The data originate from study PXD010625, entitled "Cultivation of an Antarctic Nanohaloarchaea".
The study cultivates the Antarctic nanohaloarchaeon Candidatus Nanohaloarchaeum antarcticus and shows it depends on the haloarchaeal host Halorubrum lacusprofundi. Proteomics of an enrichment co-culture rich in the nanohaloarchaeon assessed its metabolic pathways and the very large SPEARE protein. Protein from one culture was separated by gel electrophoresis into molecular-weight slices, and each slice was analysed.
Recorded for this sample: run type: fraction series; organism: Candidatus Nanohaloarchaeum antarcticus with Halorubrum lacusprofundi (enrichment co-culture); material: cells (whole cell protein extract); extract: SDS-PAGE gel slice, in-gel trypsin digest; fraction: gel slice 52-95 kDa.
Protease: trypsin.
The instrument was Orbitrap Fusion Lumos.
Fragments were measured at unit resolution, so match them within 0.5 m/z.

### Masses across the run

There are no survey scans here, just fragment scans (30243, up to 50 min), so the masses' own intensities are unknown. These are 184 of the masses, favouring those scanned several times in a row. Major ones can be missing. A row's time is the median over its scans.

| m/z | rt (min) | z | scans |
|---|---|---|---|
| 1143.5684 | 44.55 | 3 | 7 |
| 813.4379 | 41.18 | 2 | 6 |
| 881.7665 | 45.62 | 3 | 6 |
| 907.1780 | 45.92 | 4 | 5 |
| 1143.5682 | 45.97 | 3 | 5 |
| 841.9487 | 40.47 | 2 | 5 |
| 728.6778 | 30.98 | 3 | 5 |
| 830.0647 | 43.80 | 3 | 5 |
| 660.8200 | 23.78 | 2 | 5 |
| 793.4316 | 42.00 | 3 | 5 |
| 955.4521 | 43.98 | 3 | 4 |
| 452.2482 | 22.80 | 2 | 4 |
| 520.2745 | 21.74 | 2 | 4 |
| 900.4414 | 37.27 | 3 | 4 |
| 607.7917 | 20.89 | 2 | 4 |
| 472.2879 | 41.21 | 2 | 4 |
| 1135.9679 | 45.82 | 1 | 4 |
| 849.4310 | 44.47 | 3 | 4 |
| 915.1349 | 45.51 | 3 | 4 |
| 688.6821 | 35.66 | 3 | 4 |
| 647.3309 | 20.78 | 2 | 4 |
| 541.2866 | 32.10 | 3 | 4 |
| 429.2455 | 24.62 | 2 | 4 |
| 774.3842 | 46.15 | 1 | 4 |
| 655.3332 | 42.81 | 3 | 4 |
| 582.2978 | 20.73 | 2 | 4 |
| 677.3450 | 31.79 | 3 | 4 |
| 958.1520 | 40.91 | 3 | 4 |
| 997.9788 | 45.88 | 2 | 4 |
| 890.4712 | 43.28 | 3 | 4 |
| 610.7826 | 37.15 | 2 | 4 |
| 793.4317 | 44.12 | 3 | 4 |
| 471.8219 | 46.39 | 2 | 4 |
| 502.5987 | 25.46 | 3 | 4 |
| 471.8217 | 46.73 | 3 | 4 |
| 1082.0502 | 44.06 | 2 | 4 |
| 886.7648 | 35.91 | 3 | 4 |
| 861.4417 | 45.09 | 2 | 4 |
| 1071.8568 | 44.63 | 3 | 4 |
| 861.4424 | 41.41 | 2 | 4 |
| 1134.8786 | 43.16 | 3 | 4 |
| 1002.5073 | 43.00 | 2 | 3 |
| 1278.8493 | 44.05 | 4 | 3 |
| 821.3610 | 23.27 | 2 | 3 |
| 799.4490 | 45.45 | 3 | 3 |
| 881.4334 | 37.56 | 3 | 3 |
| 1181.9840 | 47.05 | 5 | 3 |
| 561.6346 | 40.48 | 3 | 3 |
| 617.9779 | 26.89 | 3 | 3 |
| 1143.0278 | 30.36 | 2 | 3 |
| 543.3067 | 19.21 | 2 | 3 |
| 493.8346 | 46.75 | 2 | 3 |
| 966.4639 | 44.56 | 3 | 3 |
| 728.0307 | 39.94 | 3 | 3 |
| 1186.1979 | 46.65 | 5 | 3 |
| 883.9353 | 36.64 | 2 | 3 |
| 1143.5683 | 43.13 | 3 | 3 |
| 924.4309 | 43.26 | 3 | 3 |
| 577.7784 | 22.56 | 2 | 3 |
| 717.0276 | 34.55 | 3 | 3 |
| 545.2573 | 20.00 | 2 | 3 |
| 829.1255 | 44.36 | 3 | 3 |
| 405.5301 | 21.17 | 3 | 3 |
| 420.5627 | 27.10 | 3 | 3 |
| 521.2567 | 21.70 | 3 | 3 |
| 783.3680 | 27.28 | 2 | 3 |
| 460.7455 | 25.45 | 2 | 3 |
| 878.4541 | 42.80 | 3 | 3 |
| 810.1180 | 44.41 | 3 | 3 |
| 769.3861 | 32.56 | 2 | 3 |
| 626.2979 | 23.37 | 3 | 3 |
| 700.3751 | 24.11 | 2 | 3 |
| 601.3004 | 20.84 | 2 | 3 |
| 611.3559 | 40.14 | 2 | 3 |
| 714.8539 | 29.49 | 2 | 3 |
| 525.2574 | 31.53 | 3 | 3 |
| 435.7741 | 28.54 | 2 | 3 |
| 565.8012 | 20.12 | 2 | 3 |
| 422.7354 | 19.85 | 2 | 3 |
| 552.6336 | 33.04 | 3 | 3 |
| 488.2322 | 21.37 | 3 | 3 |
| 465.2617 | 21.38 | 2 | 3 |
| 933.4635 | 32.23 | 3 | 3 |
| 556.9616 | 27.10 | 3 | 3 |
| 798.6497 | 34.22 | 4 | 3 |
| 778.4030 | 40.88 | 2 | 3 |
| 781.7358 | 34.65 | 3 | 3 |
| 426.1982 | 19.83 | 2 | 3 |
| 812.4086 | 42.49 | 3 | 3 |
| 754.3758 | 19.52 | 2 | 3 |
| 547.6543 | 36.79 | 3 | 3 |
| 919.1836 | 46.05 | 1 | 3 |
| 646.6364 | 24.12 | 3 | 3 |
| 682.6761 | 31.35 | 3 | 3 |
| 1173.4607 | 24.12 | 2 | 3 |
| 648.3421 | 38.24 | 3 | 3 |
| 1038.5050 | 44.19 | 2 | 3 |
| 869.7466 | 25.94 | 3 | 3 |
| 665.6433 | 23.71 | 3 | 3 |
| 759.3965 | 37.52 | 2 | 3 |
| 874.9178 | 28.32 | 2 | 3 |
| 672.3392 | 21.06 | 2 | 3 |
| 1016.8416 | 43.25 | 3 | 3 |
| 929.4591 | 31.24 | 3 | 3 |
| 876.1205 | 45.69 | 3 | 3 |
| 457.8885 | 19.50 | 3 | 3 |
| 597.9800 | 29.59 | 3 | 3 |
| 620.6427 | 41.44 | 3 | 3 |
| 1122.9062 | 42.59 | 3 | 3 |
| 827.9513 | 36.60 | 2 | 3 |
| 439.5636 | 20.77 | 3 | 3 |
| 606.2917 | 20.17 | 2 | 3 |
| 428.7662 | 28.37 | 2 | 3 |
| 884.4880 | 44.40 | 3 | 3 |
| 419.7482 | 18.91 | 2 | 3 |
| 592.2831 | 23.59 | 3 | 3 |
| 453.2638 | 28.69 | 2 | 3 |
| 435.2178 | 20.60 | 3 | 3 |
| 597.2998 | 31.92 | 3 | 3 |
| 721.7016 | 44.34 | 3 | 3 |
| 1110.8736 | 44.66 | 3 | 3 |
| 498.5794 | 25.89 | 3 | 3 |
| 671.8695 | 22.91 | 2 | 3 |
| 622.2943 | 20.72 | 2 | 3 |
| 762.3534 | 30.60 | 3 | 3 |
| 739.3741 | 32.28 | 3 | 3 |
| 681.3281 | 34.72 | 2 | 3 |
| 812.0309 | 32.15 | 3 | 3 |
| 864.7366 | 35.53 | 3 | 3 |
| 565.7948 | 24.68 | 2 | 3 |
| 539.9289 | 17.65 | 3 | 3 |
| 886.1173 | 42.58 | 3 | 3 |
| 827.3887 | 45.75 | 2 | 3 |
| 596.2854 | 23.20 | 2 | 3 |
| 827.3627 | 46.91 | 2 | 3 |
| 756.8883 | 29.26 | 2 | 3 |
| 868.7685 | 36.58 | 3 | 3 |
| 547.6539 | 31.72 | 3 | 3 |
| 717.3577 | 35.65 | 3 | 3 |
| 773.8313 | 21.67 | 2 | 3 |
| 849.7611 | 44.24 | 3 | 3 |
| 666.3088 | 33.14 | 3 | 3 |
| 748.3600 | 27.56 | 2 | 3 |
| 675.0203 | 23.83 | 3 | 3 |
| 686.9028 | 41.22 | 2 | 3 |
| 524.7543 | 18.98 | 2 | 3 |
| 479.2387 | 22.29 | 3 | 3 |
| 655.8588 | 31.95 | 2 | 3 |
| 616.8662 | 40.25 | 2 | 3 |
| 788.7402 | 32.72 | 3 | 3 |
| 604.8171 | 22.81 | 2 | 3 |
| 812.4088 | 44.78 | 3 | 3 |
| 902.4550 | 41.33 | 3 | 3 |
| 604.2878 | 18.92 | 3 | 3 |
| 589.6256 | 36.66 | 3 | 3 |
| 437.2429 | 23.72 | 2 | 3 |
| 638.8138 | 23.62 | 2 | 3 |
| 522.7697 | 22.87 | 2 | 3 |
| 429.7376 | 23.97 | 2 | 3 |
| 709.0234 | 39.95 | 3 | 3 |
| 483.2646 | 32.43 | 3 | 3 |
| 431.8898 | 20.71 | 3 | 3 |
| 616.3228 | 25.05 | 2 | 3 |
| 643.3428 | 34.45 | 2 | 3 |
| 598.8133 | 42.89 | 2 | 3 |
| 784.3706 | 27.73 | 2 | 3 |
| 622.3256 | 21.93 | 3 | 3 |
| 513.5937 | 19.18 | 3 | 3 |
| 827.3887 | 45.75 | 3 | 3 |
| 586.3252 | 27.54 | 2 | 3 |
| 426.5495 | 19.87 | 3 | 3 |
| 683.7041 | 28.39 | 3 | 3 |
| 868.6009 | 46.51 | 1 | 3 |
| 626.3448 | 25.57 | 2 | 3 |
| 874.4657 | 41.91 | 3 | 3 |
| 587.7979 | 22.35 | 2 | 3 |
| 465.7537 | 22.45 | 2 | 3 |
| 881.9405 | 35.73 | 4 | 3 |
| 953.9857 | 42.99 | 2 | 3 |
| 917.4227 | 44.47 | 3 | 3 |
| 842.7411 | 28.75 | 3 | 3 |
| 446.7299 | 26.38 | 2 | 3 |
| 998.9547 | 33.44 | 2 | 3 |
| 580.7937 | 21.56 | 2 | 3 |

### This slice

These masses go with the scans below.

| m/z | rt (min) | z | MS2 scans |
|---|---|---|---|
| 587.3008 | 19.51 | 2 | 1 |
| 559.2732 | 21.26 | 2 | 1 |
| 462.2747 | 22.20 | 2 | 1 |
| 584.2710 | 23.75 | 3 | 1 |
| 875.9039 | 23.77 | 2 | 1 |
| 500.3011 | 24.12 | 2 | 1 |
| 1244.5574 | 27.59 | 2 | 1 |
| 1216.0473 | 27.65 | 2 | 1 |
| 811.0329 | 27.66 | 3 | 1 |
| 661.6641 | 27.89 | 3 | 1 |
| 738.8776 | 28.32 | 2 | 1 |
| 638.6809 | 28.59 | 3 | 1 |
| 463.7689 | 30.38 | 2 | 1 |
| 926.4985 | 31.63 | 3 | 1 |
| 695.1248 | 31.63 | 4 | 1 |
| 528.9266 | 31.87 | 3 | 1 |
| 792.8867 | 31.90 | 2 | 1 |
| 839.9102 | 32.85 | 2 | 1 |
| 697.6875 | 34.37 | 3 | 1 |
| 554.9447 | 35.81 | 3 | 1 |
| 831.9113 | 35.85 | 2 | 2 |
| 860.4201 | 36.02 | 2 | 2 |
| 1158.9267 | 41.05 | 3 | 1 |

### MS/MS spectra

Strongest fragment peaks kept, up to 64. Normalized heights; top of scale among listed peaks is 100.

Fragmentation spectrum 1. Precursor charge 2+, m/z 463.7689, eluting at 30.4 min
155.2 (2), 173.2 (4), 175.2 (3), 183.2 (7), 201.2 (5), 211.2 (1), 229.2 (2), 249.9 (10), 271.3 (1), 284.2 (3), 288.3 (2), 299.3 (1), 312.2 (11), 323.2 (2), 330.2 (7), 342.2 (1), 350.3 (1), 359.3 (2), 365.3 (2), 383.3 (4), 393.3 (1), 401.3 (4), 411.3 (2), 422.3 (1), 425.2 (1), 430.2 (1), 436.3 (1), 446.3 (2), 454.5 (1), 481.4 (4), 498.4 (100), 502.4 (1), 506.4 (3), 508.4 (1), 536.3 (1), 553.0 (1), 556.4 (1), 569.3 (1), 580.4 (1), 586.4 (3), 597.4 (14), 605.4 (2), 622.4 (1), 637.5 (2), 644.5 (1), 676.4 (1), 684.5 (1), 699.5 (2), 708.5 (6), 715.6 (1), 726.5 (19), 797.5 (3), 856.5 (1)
Peptide: EAEVPILR
Confidence in the match: firm
Matched peaks:
173.2 → a2
175.2 → y1
183.2 → b2-H2O
201.2 → b2
249.9 → y4 2+
288.3 → y2
312.2 → b3-H2O
330.2 → b3
383.3 → y3-H2O
401.3 → y3
481.4 → y4-NH3
498.4 → y4
597.4 → y5
708.5 → y6-H2O
726.5 → y6
797.5 → y7

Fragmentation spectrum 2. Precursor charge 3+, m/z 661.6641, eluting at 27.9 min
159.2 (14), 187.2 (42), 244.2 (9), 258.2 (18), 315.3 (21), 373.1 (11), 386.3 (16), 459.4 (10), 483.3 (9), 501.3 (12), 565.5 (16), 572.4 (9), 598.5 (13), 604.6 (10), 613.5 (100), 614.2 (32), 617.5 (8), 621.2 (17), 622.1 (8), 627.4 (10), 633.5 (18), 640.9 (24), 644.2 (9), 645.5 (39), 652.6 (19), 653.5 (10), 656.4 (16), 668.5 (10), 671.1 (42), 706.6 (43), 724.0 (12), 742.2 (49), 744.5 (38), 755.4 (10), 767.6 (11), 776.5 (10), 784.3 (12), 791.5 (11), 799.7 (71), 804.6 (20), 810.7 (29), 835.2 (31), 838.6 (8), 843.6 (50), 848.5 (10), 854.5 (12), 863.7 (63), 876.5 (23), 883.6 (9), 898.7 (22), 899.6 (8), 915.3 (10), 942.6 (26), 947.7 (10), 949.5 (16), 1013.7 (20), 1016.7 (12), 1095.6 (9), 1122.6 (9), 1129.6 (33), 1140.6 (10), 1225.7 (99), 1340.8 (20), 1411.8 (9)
Peptide: DAAGADAADPDAVVVGEGVRK
Confidence in the match: firm
Matched peaks:
159.2 → a2
187.2 → b2
258.2 → b3
315.3 → b4
386.3 → b5
459.4 → y4
483.3 → b6-H2O
501.3 → b6
572.4 → b7
613.5 → y12 2+
627.4 → y6-H2O
645.5 → y6
671.1 → y13 2+
706.6 → y14 2+
742.2 → y15 2+
744.5 → y7
791.5 → b18 2+
799.7 → y16 2+
835.2 → y17 2+
843.6 → y8
854.5 → y18-H2O 2+
863.7 → y18 2+
942.6 → y9
1013.7 → y10
1140.6 → b13
1225.7 → y12
1340.8 → y13
1411.8 → y14

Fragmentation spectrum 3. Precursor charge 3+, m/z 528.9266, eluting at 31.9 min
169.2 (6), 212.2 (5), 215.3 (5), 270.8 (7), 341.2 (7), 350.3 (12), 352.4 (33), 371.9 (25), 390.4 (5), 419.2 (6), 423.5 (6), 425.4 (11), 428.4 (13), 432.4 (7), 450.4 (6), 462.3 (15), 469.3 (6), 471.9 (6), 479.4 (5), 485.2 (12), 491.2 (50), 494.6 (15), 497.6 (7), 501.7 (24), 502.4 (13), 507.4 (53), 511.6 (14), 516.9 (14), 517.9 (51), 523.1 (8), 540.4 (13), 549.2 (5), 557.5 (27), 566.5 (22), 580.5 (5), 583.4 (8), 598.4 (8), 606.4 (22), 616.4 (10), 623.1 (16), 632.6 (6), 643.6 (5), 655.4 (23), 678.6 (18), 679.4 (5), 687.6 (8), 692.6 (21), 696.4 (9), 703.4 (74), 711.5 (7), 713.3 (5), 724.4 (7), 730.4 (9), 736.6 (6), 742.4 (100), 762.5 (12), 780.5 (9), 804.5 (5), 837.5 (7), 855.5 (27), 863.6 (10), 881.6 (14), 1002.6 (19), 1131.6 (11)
Peptide: NPEIEFISDDHIR
Confidence in the match: firm
Matched peaks:
212.2 → b2
270.8 → y4 2+
341.2 → b3
371.9 → y6 2+
425.4 → y3
428.4 → y7 2+
491.2 → y12 3+
501.7 → y8 2+
540.4 → y4
557.5 → y9-H2O 2+
566.5 → y9 2+
583.4 → b5
623.1 → y10 2+
655.4 → y5
678.6 → y11-H2O 2+
687.6 → y11 2+
724.4 → y6-H2O
730.4 → b6
742.4 → y6
837.5 → y7-H2O
855.5 → y7
1002.6 → y8
1131.6 → y9

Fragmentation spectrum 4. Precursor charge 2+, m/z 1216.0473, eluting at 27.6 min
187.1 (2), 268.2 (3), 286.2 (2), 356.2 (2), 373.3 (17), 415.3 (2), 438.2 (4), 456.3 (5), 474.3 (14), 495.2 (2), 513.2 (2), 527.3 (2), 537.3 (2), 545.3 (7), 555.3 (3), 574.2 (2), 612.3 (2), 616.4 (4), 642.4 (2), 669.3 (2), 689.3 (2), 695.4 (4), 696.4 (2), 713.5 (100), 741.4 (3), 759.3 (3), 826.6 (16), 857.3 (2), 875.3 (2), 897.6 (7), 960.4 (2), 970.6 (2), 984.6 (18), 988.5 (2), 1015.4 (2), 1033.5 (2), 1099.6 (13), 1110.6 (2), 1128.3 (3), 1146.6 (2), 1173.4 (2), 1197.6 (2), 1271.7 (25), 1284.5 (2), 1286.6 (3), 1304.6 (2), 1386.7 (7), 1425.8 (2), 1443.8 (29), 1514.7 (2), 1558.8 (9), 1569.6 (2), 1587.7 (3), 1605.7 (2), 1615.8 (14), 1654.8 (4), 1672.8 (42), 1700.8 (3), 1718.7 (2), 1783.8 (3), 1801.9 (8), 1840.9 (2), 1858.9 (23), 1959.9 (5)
Peptide: VSVEGTGEGGDGDGDDSALPAATPTR
Confidence in the match: firm
Matched peaks:
268.2 → b3-H2O
286.2 → b3
356.2 → y3-NH3
373.3 → y3
415.3 → b4
456.3 → y4-H2O
474.3 → y4
555.3 → b6-H2O
616.4 → y6
695.4 → y7-H2O
713.5 → y7
741.4 → b8-H2O
759.3 → b8
826.6 → y8
897.6 → y9
960.4 → a11
984.6 → y10
988.5 → b11
1099.6 → y11
1271.7 → y13
1304.6 → a15
1386.7 → y14
1425.8 → y15-H2O
1443.8 → y15
1558.8 → y16
1587.7 → b18-H2O
1605.7 → b18
1615.8 → y17
1654.8 → y18-H2O
1672.8 → y18
1700.8 → b19-H2O
1718.7 → b19
1783.8 → y19-H2O
1801.9 → y19
1840.9 → y20-H2O
1858.9 → y20
1959.9 → y21

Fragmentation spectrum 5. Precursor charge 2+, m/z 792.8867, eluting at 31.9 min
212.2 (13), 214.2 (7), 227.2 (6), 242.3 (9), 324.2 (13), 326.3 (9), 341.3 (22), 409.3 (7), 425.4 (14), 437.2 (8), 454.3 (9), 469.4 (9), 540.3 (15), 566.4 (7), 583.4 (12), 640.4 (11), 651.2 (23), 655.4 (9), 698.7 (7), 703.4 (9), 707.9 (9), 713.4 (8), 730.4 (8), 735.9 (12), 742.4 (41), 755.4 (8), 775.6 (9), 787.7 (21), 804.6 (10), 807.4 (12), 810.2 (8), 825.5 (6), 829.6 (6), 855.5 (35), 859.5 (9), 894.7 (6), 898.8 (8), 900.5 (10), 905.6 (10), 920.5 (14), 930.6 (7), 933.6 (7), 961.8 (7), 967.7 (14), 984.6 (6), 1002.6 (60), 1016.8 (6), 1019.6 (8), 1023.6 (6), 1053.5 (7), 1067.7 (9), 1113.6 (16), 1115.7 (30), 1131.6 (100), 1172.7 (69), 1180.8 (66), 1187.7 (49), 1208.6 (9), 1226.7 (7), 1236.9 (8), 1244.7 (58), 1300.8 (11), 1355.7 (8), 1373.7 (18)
The same neutral mass as scan 3, at another charge and at about the same time. Recurring here: that scan's b6, y3, y4, y5, y6, y7, y8 and y9.
Peptide: NPEIEFISDDHIR
Confidence in the match: firm
Matched peaks:
212.2 → b2
324.2 → b3-NH3
341.3 → b3
425.4 → y3
437.2 → b4-NH3
454.3 → b4
540.3 → y4
583.4 → b5
655.4 → y5
713.4 → b6-NH3
730.4 → b6
735.9 → y12 2+
742.4 → y6
825.5 → b7-H2O
855.5 → y7
930.6 → b8
984.6 → y8-H2O
1002.6 → y8
1113.6 → y9-H2O
1131.6 → y9
1226.7 → y10-H2O
1244.7 → y10
1355.7 → y11-H2O
1373.7 → y11

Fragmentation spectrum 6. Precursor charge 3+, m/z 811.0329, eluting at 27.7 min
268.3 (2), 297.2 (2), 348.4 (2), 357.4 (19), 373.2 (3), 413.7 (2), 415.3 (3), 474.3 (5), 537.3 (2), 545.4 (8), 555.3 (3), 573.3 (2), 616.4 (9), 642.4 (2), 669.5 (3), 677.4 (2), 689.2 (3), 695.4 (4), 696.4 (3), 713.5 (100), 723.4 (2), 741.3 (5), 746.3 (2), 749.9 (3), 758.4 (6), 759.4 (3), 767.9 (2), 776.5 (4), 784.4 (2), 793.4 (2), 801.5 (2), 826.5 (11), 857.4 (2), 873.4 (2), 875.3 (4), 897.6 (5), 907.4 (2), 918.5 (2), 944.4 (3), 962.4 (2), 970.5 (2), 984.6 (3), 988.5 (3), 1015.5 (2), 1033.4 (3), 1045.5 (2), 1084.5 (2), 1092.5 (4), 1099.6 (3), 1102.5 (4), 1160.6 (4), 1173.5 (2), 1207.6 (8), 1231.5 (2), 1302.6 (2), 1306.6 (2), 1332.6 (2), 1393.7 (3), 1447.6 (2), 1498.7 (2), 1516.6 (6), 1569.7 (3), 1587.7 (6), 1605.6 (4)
The same neutral mass as scan 4, at another charge and at about the same time. Shared peaks include that scan's y3, y4, y6, y7, y8, y9, y10 and y11.
Peptide: VSVEGTGEGGDGDGDDSALPAATPTR
Confidence in the match: firm
Matched peaks:
357.4 → y7 2+
373.2 → y3
415.3 → b4
474.3 → y4
545.4 → y5
555.3 → b6-H2O
573.3 → b6
616.4 → y6
695.4 → y7-H2O
713.5 → y7
741.3 → b8-H2O
767.9 → b17 2+
826.5 → y8
873.4 → b10
897.6 → y9
984.6 → y10
988.5 → b11
1045.5 → b12
1099.6 → y11
1160.6 → b13
1332.6 → b15
1447.6 → b16
1516.6 → b17-H2O
1587.7 → b18-H2O
1605.6 → b18

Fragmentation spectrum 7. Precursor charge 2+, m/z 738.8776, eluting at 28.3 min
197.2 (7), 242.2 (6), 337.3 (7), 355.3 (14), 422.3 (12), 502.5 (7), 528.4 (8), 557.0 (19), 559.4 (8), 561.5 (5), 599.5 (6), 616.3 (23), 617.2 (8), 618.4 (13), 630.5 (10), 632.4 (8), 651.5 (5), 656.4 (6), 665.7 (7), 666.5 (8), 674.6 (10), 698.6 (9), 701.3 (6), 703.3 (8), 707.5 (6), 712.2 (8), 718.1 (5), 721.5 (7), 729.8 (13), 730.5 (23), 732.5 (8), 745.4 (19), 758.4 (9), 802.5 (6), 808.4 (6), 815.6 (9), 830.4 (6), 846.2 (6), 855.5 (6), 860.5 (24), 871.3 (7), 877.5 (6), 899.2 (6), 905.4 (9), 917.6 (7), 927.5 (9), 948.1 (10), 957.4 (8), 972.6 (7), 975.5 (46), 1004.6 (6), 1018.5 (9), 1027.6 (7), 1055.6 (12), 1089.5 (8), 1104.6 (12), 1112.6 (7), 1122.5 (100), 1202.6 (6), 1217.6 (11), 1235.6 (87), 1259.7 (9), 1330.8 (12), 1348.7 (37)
Peptide: KLIFDDEGHGFAK
Confidence in the match: firm
Matched peaks:
242.2 → b2
337.3 → b3-H2O
355.3 → b3
422.3 → y4
502.5 → b4
528.4 → b9 2+
557.0 → b10 2+
559.4 → y5
616.3 → y6
617.2 → y6 isotope
618.4 → y11 2+
630.5 → b11 2+
729.8 → precursor-H2O 2+
732.5 → b6
745.4 → y7
860.5 → y8
957.4 → y9-H2O
975.5 → y9
1027.6 → a9
1055.6 → b9
1104.6 → y10-H2O
1112.6 → b10
1122.5 → y10
1217.6 → y11-H2O
1235.6 → y11
1259.7 → b11
1330.8 → b12
1348.7 → y12

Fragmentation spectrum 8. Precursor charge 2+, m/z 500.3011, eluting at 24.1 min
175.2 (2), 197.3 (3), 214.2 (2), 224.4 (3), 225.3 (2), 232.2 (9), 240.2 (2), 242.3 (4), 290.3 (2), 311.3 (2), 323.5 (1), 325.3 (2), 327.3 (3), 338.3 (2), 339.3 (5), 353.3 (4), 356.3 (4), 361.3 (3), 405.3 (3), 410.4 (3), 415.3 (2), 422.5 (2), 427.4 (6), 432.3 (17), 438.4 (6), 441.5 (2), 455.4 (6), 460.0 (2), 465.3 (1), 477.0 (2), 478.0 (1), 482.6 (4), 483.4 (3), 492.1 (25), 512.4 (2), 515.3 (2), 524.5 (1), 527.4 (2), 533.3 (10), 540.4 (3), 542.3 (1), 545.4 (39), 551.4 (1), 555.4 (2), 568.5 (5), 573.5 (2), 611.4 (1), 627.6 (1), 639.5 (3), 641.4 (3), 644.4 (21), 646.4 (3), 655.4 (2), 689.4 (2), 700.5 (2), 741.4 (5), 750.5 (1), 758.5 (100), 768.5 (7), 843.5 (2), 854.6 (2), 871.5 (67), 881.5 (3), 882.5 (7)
Peptide: KLNVIAEGR
Confidence in the match: firm
Matched peaks:
175.2 → y1
224.4 → b2-H2O
232.2 → y2
242.3 → b2
339.3 → b3-NH3
356.3 → b3
361.3 → y3
432.3 → y4
438.4 → b4-NH3
455.4 → b4
540.4 → a5
545.4 → y5
568.5 → b5
639.5 → b6
644.4 → y6
741.4 → y7-NH3
758.5 → y7
768.5 → b7
871.5 → y8

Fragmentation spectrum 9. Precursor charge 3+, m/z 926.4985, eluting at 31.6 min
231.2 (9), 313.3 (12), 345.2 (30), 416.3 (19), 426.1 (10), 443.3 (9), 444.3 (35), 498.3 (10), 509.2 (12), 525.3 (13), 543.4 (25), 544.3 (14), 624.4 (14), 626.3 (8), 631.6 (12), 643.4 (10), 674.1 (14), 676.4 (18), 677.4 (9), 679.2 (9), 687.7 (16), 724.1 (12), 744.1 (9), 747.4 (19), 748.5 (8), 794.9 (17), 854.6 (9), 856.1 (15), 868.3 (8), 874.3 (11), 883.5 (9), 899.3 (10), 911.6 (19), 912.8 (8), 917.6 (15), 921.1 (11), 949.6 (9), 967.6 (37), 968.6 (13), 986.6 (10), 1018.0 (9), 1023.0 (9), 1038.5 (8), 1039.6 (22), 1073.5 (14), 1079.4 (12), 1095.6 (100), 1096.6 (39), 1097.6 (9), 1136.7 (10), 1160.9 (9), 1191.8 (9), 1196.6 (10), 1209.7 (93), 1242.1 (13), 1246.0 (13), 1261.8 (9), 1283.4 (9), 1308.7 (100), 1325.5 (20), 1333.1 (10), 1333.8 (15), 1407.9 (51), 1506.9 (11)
Peptide: KPAPDSRPVVLTIAGSDSGGGAGIQADLK
Confidence in the match: good
Matched peaks:
509.2 → b5
631.6 → b12 2+
911.6 → y10-H2O
912.8 → y10-H2O isotope
986.6 → y11
1018.0 → b22 2+
1073.5 → y12
1261.8 → b12
1325.5 → y28 2+

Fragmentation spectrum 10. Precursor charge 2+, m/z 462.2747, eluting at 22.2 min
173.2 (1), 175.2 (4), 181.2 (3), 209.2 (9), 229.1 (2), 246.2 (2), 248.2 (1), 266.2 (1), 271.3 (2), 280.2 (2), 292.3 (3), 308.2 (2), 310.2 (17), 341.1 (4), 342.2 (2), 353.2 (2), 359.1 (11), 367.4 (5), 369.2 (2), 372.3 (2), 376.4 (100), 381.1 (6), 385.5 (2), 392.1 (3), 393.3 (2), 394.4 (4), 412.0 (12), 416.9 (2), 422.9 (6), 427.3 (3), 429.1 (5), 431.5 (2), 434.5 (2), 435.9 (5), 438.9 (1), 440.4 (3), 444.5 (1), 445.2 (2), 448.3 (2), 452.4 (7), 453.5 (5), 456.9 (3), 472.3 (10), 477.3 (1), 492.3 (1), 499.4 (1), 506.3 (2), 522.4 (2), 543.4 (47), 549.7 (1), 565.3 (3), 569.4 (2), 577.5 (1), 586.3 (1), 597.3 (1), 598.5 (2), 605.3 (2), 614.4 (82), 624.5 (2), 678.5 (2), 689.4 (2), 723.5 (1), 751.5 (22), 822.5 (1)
Peptide: TAHAAIIAR
Confidence in the match: firm
Matched peaks:
175.2 → y1
292.3 → b3-H2O
310.2 → b3
359.1 → y3
376.4 → y7 2+
381.1 → b4
412.0 → y8 2+
452.4 → b5
472.3 → y4
543.4 → y5
565.3 → b6
614.4 → y6
751.5 → y7

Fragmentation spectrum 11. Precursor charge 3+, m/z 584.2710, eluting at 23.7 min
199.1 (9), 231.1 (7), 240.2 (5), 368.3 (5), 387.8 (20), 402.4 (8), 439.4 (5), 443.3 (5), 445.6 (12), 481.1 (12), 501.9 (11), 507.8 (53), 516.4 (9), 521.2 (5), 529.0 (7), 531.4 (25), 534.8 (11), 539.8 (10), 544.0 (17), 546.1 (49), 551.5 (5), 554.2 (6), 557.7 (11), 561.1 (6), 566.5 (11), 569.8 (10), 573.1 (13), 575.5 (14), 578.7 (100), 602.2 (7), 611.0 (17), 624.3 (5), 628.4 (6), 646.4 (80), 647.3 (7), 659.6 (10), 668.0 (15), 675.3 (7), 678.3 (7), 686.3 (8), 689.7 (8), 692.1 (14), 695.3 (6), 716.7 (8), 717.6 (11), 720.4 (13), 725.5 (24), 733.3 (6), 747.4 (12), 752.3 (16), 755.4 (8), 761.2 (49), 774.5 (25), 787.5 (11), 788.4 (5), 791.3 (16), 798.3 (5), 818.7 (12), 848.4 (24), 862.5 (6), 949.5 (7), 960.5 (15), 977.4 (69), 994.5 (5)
Peptide: DDADRFAGEKDENLR
Confidence in the match: firm
Matched peaks:
231.1 → b2
402.4 → y3
443.3 → y7-H2O 2+
481.1 → y8 2+
516.4 → y9 2+
531.4 → y4
546.1 → y14 3+
573.1 → b5
611.0 → b11 2+
628.4 → y5-H2O
646.4 → y5
647.3 → y5 isotope
668.0 → y11 2+
675.3 → b12 2+
720.4 → b6
725.5 → y12 2+
761.2 → y13 2+
774.5 → y6
791.3 → b7
818.7 → y14 2+
848.4 → b8
960.5 → y8
977.4 → b9

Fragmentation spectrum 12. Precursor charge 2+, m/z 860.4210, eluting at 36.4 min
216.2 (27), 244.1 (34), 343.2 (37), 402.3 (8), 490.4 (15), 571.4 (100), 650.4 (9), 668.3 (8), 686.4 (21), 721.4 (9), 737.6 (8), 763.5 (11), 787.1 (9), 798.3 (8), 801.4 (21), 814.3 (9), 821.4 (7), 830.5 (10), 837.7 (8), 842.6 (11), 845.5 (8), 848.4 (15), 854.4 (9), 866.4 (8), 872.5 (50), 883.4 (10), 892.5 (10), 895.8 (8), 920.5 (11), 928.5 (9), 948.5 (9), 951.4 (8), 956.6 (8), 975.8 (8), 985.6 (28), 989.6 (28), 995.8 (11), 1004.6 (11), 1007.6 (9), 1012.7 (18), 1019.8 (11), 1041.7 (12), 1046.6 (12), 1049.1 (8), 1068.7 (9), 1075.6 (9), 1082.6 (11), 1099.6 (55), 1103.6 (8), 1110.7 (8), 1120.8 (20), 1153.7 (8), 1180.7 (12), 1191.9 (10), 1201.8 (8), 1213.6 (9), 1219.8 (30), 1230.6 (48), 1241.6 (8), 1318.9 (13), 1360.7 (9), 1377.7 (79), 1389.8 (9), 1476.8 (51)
Peptide: (+57.02)-SVVFMNLADDPAVER
Confidence in the match: fair
Matched peaks:
216.2 → a2
244.1 → b2
343.2 → b3
490.4 → b4
571.4 → y5
668.3 → y6-H2O
686.4 → y6
801.4 → y7
830.5 → b7-H2O
848.4 → b7
854.4 → y8-H2O
872.5 → y8
985.6 → y9
1099.6 → y10
1213.6 → y11-NH3
1230.6 → y11
1360.7 → y12-NH3
1377.7 → y12
1476.8 → y13

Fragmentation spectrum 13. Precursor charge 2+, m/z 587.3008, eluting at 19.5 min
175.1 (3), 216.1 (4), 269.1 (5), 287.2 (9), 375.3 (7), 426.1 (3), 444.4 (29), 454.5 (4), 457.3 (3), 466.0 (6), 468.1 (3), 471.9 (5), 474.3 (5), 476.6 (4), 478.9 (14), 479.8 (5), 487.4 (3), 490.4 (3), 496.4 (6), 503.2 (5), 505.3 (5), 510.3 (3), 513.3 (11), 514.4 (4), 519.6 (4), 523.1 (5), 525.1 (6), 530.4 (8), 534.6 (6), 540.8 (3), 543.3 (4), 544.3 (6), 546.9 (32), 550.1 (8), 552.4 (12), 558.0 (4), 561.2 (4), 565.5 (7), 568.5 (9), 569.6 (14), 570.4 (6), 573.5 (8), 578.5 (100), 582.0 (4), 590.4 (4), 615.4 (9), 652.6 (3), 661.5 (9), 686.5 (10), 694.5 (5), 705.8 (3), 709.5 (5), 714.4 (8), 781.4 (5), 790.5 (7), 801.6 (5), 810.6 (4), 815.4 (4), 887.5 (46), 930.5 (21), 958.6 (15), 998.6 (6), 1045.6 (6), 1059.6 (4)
Peptide: QSAPEASKPMK
Confidence in the match: firm
Matched peaks:
216.1 → b2
269.1 → b3-H2O
287.2 → b3
375.3 → y3
444.4 → y8 2+
503.2 → y4
513.3 → b5
514.4 → b5 isotope
578.5 → precursor-H2O 2+
590.4 → y5
661.5 → y6
781.4 → b8-H2O
790.5 → y7
887.5 → y8
958.6 → y9
1045.6 → y10

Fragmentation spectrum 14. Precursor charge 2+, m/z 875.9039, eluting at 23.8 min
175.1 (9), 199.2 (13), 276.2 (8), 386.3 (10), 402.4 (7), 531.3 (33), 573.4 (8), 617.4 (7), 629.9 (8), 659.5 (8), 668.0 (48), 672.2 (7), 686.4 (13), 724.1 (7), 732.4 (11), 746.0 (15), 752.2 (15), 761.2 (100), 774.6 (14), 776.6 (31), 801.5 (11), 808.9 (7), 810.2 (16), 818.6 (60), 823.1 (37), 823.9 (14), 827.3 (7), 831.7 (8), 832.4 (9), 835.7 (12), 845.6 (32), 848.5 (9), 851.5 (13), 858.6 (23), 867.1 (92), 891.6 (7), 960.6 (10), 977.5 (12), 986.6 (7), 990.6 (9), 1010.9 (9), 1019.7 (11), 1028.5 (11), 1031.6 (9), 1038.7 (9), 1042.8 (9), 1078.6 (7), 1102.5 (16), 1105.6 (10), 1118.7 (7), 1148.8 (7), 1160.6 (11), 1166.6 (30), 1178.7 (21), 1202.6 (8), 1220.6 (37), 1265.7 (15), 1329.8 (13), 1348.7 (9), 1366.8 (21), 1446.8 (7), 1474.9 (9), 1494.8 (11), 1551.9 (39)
The same neutral mass as scan 11, in a different charge state and at about the same time. The peaks in common include that scan's b9, y3, y4, y6, y8, y11 2+, y13 2+ and y14 2+.
Peptide: DDADRFAGEKDENLR
Confidence in the match: firm
Matched peaks:
175.1 → y1
402.4 → y3
531.3 → y4
573.4 → b5
668.0 → y11 2+
732.4 → b13 2+
752.2 → y13-H2O 2+
761.2 → y13 2+
774.6 → y6
818.6 → y14 2+
848.5 → b8
867.1 → precursor-H2O 2+
960.6 → y8
977.5 → b9
1031.6 → y9
1105.6 → b10
1160.6 → y10-H2O
1178.7 → y10
1202.6 → b11-H2O
1220.6 → b11
1446.8 → b13-NH3

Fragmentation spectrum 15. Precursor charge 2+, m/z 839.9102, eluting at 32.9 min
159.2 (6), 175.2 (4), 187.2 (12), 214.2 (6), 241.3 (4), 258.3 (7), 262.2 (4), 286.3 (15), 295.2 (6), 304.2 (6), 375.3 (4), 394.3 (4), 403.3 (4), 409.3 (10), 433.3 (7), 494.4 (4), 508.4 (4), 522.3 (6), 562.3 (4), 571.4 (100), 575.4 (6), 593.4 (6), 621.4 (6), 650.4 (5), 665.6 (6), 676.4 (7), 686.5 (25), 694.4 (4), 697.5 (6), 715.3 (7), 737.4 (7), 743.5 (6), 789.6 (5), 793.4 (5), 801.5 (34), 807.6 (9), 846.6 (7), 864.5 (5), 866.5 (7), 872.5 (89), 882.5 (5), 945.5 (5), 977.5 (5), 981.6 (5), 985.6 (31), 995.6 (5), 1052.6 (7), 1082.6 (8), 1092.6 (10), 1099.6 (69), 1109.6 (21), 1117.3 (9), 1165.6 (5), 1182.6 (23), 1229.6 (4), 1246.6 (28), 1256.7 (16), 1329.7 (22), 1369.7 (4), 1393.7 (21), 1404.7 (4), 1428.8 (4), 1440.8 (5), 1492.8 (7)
Peptide: SVVFM(+15.99)NLADDPAVER
Confidence in the match: firm
Matched peaks:
159.2 → a2
175.2 → y1
187.2 → b2
258.3 → a3
286.3 → b3
304.2 → y2
403.3 → y3
433.3 → b4
562.3 → b5-H2O
571.4 → y5
676.4 → b6-H2O
686.5 → y6
694.4 → b6
697.5 → y12 2+
789.6 → b7-H2O
801.5 → y7
807.6 → b7
872.5 → y8
985.6 → y9
1082.6 → y10-NH3
1099.6 → y10
1229.6 → y11-NH3
1246.6 → y11
1393.7 → y12
1492.8 → y13

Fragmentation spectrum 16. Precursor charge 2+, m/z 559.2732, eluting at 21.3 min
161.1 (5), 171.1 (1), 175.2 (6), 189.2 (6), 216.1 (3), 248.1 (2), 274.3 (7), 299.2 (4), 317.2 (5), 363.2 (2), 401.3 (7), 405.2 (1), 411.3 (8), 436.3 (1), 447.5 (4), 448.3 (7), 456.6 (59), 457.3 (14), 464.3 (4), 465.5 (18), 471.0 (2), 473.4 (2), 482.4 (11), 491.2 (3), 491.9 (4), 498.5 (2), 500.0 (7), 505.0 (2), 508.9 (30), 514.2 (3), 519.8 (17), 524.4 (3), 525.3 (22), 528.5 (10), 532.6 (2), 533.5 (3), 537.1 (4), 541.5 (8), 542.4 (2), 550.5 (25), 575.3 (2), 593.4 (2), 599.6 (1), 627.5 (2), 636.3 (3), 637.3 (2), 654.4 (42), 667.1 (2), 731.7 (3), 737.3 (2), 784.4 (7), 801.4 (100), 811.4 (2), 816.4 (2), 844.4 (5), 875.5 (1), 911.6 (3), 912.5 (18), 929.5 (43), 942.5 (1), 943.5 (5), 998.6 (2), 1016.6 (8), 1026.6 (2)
Peptide: TSQFENHVR
Confidence in the match: firm
Matched peaks:
161.1 → a2
175.2 → y1
189.2 → b2
274.3 → y2
299.2 → b3-H2O
317.2 → b3
401.3 → y6 2+
411.3 → y3
464.3 → b4
465.5 → y7 2+
508.9 → y8 2+
525.3 → y4
550.5 → precursor-H2O 2+
575.3 → b5-H2O
636.3 → y5-H2O
654.4 → y5
784.4 → y6-NH3
801.4 → y6
816.4 → a7
844.4 → b7
911.6 → y7-H2O
912.5 → y7-NH3
929.5 → y7
943.5 → b8
998.6 → y8-H2O
1016.6 → y8

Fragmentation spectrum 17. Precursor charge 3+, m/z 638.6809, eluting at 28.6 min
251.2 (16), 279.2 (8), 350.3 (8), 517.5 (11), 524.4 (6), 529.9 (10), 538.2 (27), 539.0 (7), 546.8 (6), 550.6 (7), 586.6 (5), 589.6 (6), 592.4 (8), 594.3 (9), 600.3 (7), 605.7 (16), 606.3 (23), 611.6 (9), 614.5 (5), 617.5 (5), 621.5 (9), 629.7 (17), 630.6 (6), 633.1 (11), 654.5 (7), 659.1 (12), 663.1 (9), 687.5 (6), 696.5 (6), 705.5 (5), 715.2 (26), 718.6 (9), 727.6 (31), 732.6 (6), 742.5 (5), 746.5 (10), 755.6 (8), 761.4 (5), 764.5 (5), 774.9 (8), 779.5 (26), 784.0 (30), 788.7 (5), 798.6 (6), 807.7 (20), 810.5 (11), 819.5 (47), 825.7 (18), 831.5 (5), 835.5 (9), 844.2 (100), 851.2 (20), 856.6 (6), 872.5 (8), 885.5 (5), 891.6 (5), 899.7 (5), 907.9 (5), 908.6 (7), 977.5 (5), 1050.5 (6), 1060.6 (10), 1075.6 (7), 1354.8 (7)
Peptide: VKEQLEEARIELETAR
Confidence in the match: firm
Matched peaks:
529.9 → y9 2+
594.3 → y10 2+
605.7 → y15 3+
654.5 → b11-H2O 2+
659.1 → y11 2+
715.2 → y12 2+
727.6 → b6
779.5 → y13 2+
831.5 → y7
844.2 → y14 2+
856.6 → b7

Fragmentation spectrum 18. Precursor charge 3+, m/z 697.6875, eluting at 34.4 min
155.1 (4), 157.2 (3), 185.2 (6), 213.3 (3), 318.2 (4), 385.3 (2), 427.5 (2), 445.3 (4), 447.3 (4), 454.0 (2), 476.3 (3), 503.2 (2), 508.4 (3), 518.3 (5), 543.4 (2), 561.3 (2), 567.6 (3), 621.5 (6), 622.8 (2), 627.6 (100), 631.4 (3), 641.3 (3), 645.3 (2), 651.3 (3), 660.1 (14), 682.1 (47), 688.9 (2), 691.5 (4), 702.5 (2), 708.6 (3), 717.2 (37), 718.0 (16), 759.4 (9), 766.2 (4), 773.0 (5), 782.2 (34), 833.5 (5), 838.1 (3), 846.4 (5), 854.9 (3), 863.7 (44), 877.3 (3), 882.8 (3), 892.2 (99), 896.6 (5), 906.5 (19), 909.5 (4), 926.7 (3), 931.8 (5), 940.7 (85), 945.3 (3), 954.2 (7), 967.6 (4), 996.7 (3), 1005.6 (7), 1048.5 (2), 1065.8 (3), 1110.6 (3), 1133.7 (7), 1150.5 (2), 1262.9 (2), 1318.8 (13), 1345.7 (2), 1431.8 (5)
Peptide: ALDTC(+57.02)VIGQQVFGGHGYIR
Confidence in the match: firm
Matched peaks:
185.2 → b2
454.0 → y8 2+
508.4 → y4
561.3 → b5
567.6 → y10 2+
631.4 → y11 2+
645.3 → y5
660.1 → y12 2+
702.5 → y6
759.4 → y7
766.2 → y14 2+
896.6 → y16 2+
906.5 → y8
954.2 → y17 2+
1005.6 → y9
1133.7 → y10
1318.8 → y12
1431.8 → y13

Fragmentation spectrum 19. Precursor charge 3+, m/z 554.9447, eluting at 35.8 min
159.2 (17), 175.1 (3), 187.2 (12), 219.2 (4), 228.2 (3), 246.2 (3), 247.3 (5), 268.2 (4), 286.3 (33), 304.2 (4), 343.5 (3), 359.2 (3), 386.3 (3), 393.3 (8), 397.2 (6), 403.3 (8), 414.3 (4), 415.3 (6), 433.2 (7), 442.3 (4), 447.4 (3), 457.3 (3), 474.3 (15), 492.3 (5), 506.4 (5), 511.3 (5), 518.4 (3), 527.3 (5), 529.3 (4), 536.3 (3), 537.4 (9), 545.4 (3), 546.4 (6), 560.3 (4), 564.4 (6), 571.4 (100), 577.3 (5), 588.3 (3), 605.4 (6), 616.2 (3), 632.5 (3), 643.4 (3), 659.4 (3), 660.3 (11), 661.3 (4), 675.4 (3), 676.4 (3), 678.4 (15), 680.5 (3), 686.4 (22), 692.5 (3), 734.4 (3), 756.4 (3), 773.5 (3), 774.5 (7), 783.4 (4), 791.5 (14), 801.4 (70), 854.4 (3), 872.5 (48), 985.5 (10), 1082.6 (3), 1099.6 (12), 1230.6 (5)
Against scan 15, this peptide measures about 15.99 Da lighter. Shared peaks include scan 15's y2, y3, y5, y6, y7, y8, y9 and y10. Moved by the same mass: scan 15's b6 to 678.4, b7 to 791.5, y11 to 1230.6.
Peptide: SVVFMNLADDPAVER
Confidence in the match: firm
Matched peaks:
159.2 → a2
175.1 → y1
187.2 → b2
268.2 → b3-H2O
286.3 → b3 or y5 2+
304.2 → y2
403.3 → y3
415.3 → b4-H2O
433.2 → b4
457.3 → y4-NH3
474.3 → y4
536.3 → a5
546.4 → b5-H2O
564.4 → b5
571.4 → y5
660.3 → b6-H2O
678.4 → b6
686.4 → y6
773.5 → b7-H2O
774.5 → b7-NH3
783.4 → y7-H2O
791.5 → b7
801.4 → y7
854.4 → y8-H2O
872.5 → y8
985.5 → y9
1082.6 → y10-NH3
1099.6 → y10
1230.6 → y11

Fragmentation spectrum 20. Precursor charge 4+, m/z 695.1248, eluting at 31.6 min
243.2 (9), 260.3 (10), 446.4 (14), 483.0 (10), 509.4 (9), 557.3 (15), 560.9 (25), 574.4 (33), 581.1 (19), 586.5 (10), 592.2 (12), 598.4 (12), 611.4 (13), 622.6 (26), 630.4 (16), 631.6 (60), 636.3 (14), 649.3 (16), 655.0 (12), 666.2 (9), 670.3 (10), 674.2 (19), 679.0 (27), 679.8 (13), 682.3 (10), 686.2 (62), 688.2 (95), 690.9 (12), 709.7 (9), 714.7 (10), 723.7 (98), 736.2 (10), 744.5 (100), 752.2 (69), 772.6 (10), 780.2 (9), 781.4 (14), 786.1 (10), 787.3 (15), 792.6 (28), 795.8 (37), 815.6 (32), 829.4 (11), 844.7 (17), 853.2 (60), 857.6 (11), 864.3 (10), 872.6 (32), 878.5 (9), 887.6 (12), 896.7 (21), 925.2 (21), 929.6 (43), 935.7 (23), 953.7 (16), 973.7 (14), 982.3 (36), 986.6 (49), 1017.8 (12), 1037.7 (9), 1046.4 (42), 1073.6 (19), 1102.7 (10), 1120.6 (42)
Same neutral mass as scan 9, in a different charge state and at about the same time. Recurring here: that scan's b5, b12 2+, b22 2+, y11 and y12.
Peptide: KPAPDSRPVVLTIAGSDSGGGAGIQADLK
Confidence in the match: firm
Matched peaks:
243.2 → y2-NH3
260.3 → y2
446.4 → y4
509.4 → b5
557.3 → y5-NH3
574.4 → y5
581.1 → b11 2+
631.6 → b12 2+
688.2 → b13 2+
690.9 → precursor-H2O 4+
714.7 → b14-H2O 2+
723.7 → b14 2+
744.5 → y7
752.2 → b15 2+
795.8 → b16 2+ or y25 3+
815.6 → y8
853.2 → b17 2+
872.6 → y9
887.6 → b18-H2O 2+
896.7 → b18 2+
925.2 → b19 2+
929.6 → y10
953.7 → b20 2+
982.3 → b21 2+
986.6 → y11
1017.8 → b22 2+
1046.4 → b23 2+
1073.6 → y12
1102.7 → b24 2+

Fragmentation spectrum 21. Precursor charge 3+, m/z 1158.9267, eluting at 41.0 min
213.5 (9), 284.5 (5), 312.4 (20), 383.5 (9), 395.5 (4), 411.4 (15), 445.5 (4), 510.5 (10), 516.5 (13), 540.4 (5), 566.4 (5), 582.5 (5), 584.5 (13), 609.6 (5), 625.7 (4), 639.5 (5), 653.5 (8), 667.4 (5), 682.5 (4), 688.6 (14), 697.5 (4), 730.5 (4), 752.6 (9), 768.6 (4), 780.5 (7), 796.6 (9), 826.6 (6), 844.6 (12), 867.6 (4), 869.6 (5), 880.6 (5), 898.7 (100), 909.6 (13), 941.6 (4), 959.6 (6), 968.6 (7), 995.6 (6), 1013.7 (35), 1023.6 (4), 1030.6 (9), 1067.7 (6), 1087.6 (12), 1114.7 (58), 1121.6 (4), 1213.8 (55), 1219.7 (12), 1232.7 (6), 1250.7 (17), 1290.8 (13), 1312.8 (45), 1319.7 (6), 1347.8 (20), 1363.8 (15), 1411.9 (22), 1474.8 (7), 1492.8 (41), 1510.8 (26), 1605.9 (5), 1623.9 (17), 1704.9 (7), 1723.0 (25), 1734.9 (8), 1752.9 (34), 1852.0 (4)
Peptide: FIPGTLTNPDYAGYIEPDVVVVTDPIGDAQAVK
Confidence in the match: firm
Matched peaks:
445.5 → y4
516.5 → y5
688.6 → y7
730.5 → b7
826.6 → b8-H2O
844.6 → b8
880.6 → y9-H2O
898.7 → y9
941.6 → b9
995.6 → y10-H2O
1013.7 → y10
1023.6 → b19-H2O 2+
1114.7 → y11
1213.8 → y12
1219.7 → b11
1290.8 → b12
1312.8 → y13
1319.7 → a13
1347.8 → b13
1411.9 → y14
1492.8 → b14-H2O
1510.8 → b14
1605.9 → b15-H2O
1623.9 → b15
1723.0 → y17
1734.9 → b16-H2O
1752.9 → b16
1852.0 → y18

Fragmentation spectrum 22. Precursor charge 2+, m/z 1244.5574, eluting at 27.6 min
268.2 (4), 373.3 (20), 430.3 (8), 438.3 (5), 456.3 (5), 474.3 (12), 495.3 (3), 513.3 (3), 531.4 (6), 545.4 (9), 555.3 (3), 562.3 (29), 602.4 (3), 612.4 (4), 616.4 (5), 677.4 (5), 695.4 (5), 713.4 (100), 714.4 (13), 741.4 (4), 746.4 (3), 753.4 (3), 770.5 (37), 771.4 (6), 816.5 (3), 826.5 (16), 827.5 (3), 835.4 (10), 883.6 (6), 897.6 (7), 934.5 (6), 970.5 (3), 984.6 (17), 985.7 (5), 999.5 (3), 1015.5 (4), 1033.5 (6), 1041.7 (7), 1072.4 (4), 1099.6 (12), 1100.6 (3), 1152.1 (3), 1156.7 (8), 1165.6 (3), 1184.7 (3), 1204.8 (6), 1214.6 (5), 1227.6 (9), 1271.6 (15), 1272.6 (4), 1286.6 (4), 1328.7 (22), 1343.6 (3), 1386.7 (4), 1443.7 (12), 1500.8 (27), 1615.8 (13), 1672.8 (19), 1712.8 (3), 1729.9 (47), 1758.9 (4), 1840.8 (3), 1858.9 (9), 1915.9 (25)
Peptide: VSVEGTGEGGDGD(+57.02)GDDSALPAATPTR
Confidence in the match: speculative
Runners-up: VSVEGTGEGGDGDGDD(+57.02)SALPAATPTR (speculative); VSVEGTGEGGDGDGD(+57.02)DSALPAATPTR (speculative); VSVEGTGEGGD(+57.02)GDGDDSALPAATPTR (speculative)
Positional isomers that this scan does not fully resolve.
Matched peaks, assuming the first:
268.2 → b3-H2O
373.3 → y3
456.3 → y4-H2O
474.3 → y4
545.4 → y5
555.3 → b6-H2O
602.4 → a7
612.4 → b7-H2O
616.4 → y6
695.4 → y7-H2O
713.4 → y7
714.4 → y7 isotope
741.4 → b8-H2O
816.5 → b9
826.5 → y8
827.5 → y8 isotope
897.6 → y9
970.5 → b11-H2O
984.6 → y10
985.7 → y10 isotope
1099.6 → y11
1100.6 → y11 isotope
1214.6 → y12
1271.6 → y13
1272.6 → y13 isotope
1443.7 → y14
1500.8 → y15
1615.8 → y16
1672.8 → y17
1712.8 → y18-NH3
1729.9 → y18
1840.8 → y19-H2O
1858.9 → y19
1915.9 → y20

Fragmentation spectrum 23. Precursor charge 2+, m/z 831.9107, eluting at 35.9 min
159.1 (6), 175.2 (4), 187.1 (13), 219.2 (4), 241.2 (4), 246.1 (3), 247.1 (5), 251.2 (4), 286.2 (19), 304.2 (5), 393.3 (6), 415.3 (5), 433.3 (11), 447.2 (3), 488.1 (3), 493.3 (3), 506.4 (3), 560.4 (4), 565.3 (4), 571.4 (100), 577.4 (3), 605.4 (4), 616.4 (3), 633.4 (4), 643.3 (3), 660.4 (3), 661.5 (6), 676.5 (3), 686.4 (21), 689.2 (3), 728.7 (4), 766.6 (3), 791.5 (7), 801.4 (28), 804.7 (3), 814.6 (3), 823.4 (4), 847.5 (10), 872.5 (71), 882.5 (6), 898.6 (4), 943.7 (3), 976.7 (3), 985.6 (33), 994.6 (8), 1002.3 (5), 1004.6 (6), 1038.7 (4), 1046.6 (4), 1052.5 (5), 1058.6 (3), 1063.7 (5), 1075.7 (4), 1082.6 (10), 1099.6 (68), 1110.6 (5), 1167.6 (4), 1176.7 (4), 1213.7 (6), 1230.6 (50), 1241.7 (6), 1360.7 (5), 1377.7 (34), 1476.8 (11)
Same neutral mass as scan 19, in a different charge state and at about the same time. Shared peaks include scan 19's y2, y5, y6, y7, y8, y9, y10 and y11.
Peptide: SVVFMNLADDPAVER
Confidence in the match: firm
Matched peaks:
159.1 → a2
175.2 → y1
187.1 → b2
286.2 → b3
304.2 → y2
415.3 → b4-H2O
433.3 → b4
493.3 → y9 2+
571.4 → y5
660.4 → b6-H2O
661.5 → b6-NH3
686.4 → y6
791.5 → b7
801.4 → y7
872.5 → y8
985.6 → y9
1082.6 → y10-NH3
1099.6 → y10
1213.7 → y11-NH3
1230.6 → y11
1360.7 → y12-NH3
1377.7 → y12
1476.8 → y13

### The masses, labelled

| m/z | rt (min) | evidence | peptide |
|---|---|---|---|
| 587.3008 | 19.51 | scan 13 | QSAPEASKPMK |
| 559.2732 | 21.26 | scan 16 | TSQFENHVR |
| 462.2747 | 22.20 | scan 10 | TAHAAIIAR |
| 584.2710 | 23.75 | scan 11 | DDADRFAGEKDENLR |
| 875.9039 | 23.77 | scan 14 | DDADRFAGEKDENLR |
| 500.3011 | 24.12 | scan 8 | KLNVIAEGR |
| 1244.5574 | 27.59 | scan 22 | VSVEGTGEGGDGD(+57.02)GDDSALPAATPTR (only a guess) |
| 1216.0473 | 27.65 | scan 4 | VSVEGTGEGGDGDGDDSALPAATPTR |
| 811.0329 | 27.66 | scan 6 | VSVEGTGEGGDGDGDDSALPAATPTR |
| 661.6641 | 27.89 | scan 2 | DAAGADAADPDAVVVGEGVRK |
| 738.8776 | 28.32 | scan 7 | KLIFDDEGHGFAK |
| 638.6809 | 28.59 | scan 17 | VKEQLEEARIELETAR |
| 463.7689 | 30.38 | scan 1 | EAEVPILR |
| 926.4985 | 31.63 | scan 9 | KPAPDSRPVVLTIAGSDSGGGAGIQADLK |
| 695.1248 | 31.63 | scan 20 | KPAPDSRPVVLTIAGSDSGGGAGIQADLK |
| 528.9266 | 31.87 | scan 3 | NPEIEFISDDHIR |
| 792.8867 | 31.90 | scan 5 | NPEIEFISDDHIR |
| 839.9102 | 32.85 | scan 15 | SVVFM(+15.99)NLADDPAVER |
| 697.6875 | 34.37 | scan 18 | ALDTC(+57.02)VIGQQVFGGHGYIR |
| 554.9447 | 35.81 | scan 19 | SVVFMNLADDPAVER |
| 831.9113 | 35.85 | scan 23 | SVVFMNLADDPAVER |
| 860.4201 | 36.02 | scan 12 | (+57.02)-SVVFMNLADDPAVER (uncertain) |
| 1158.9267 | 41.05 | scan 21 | FIPGTLTNPDYAGYIEPDVVVVTDPIGDAQAVK |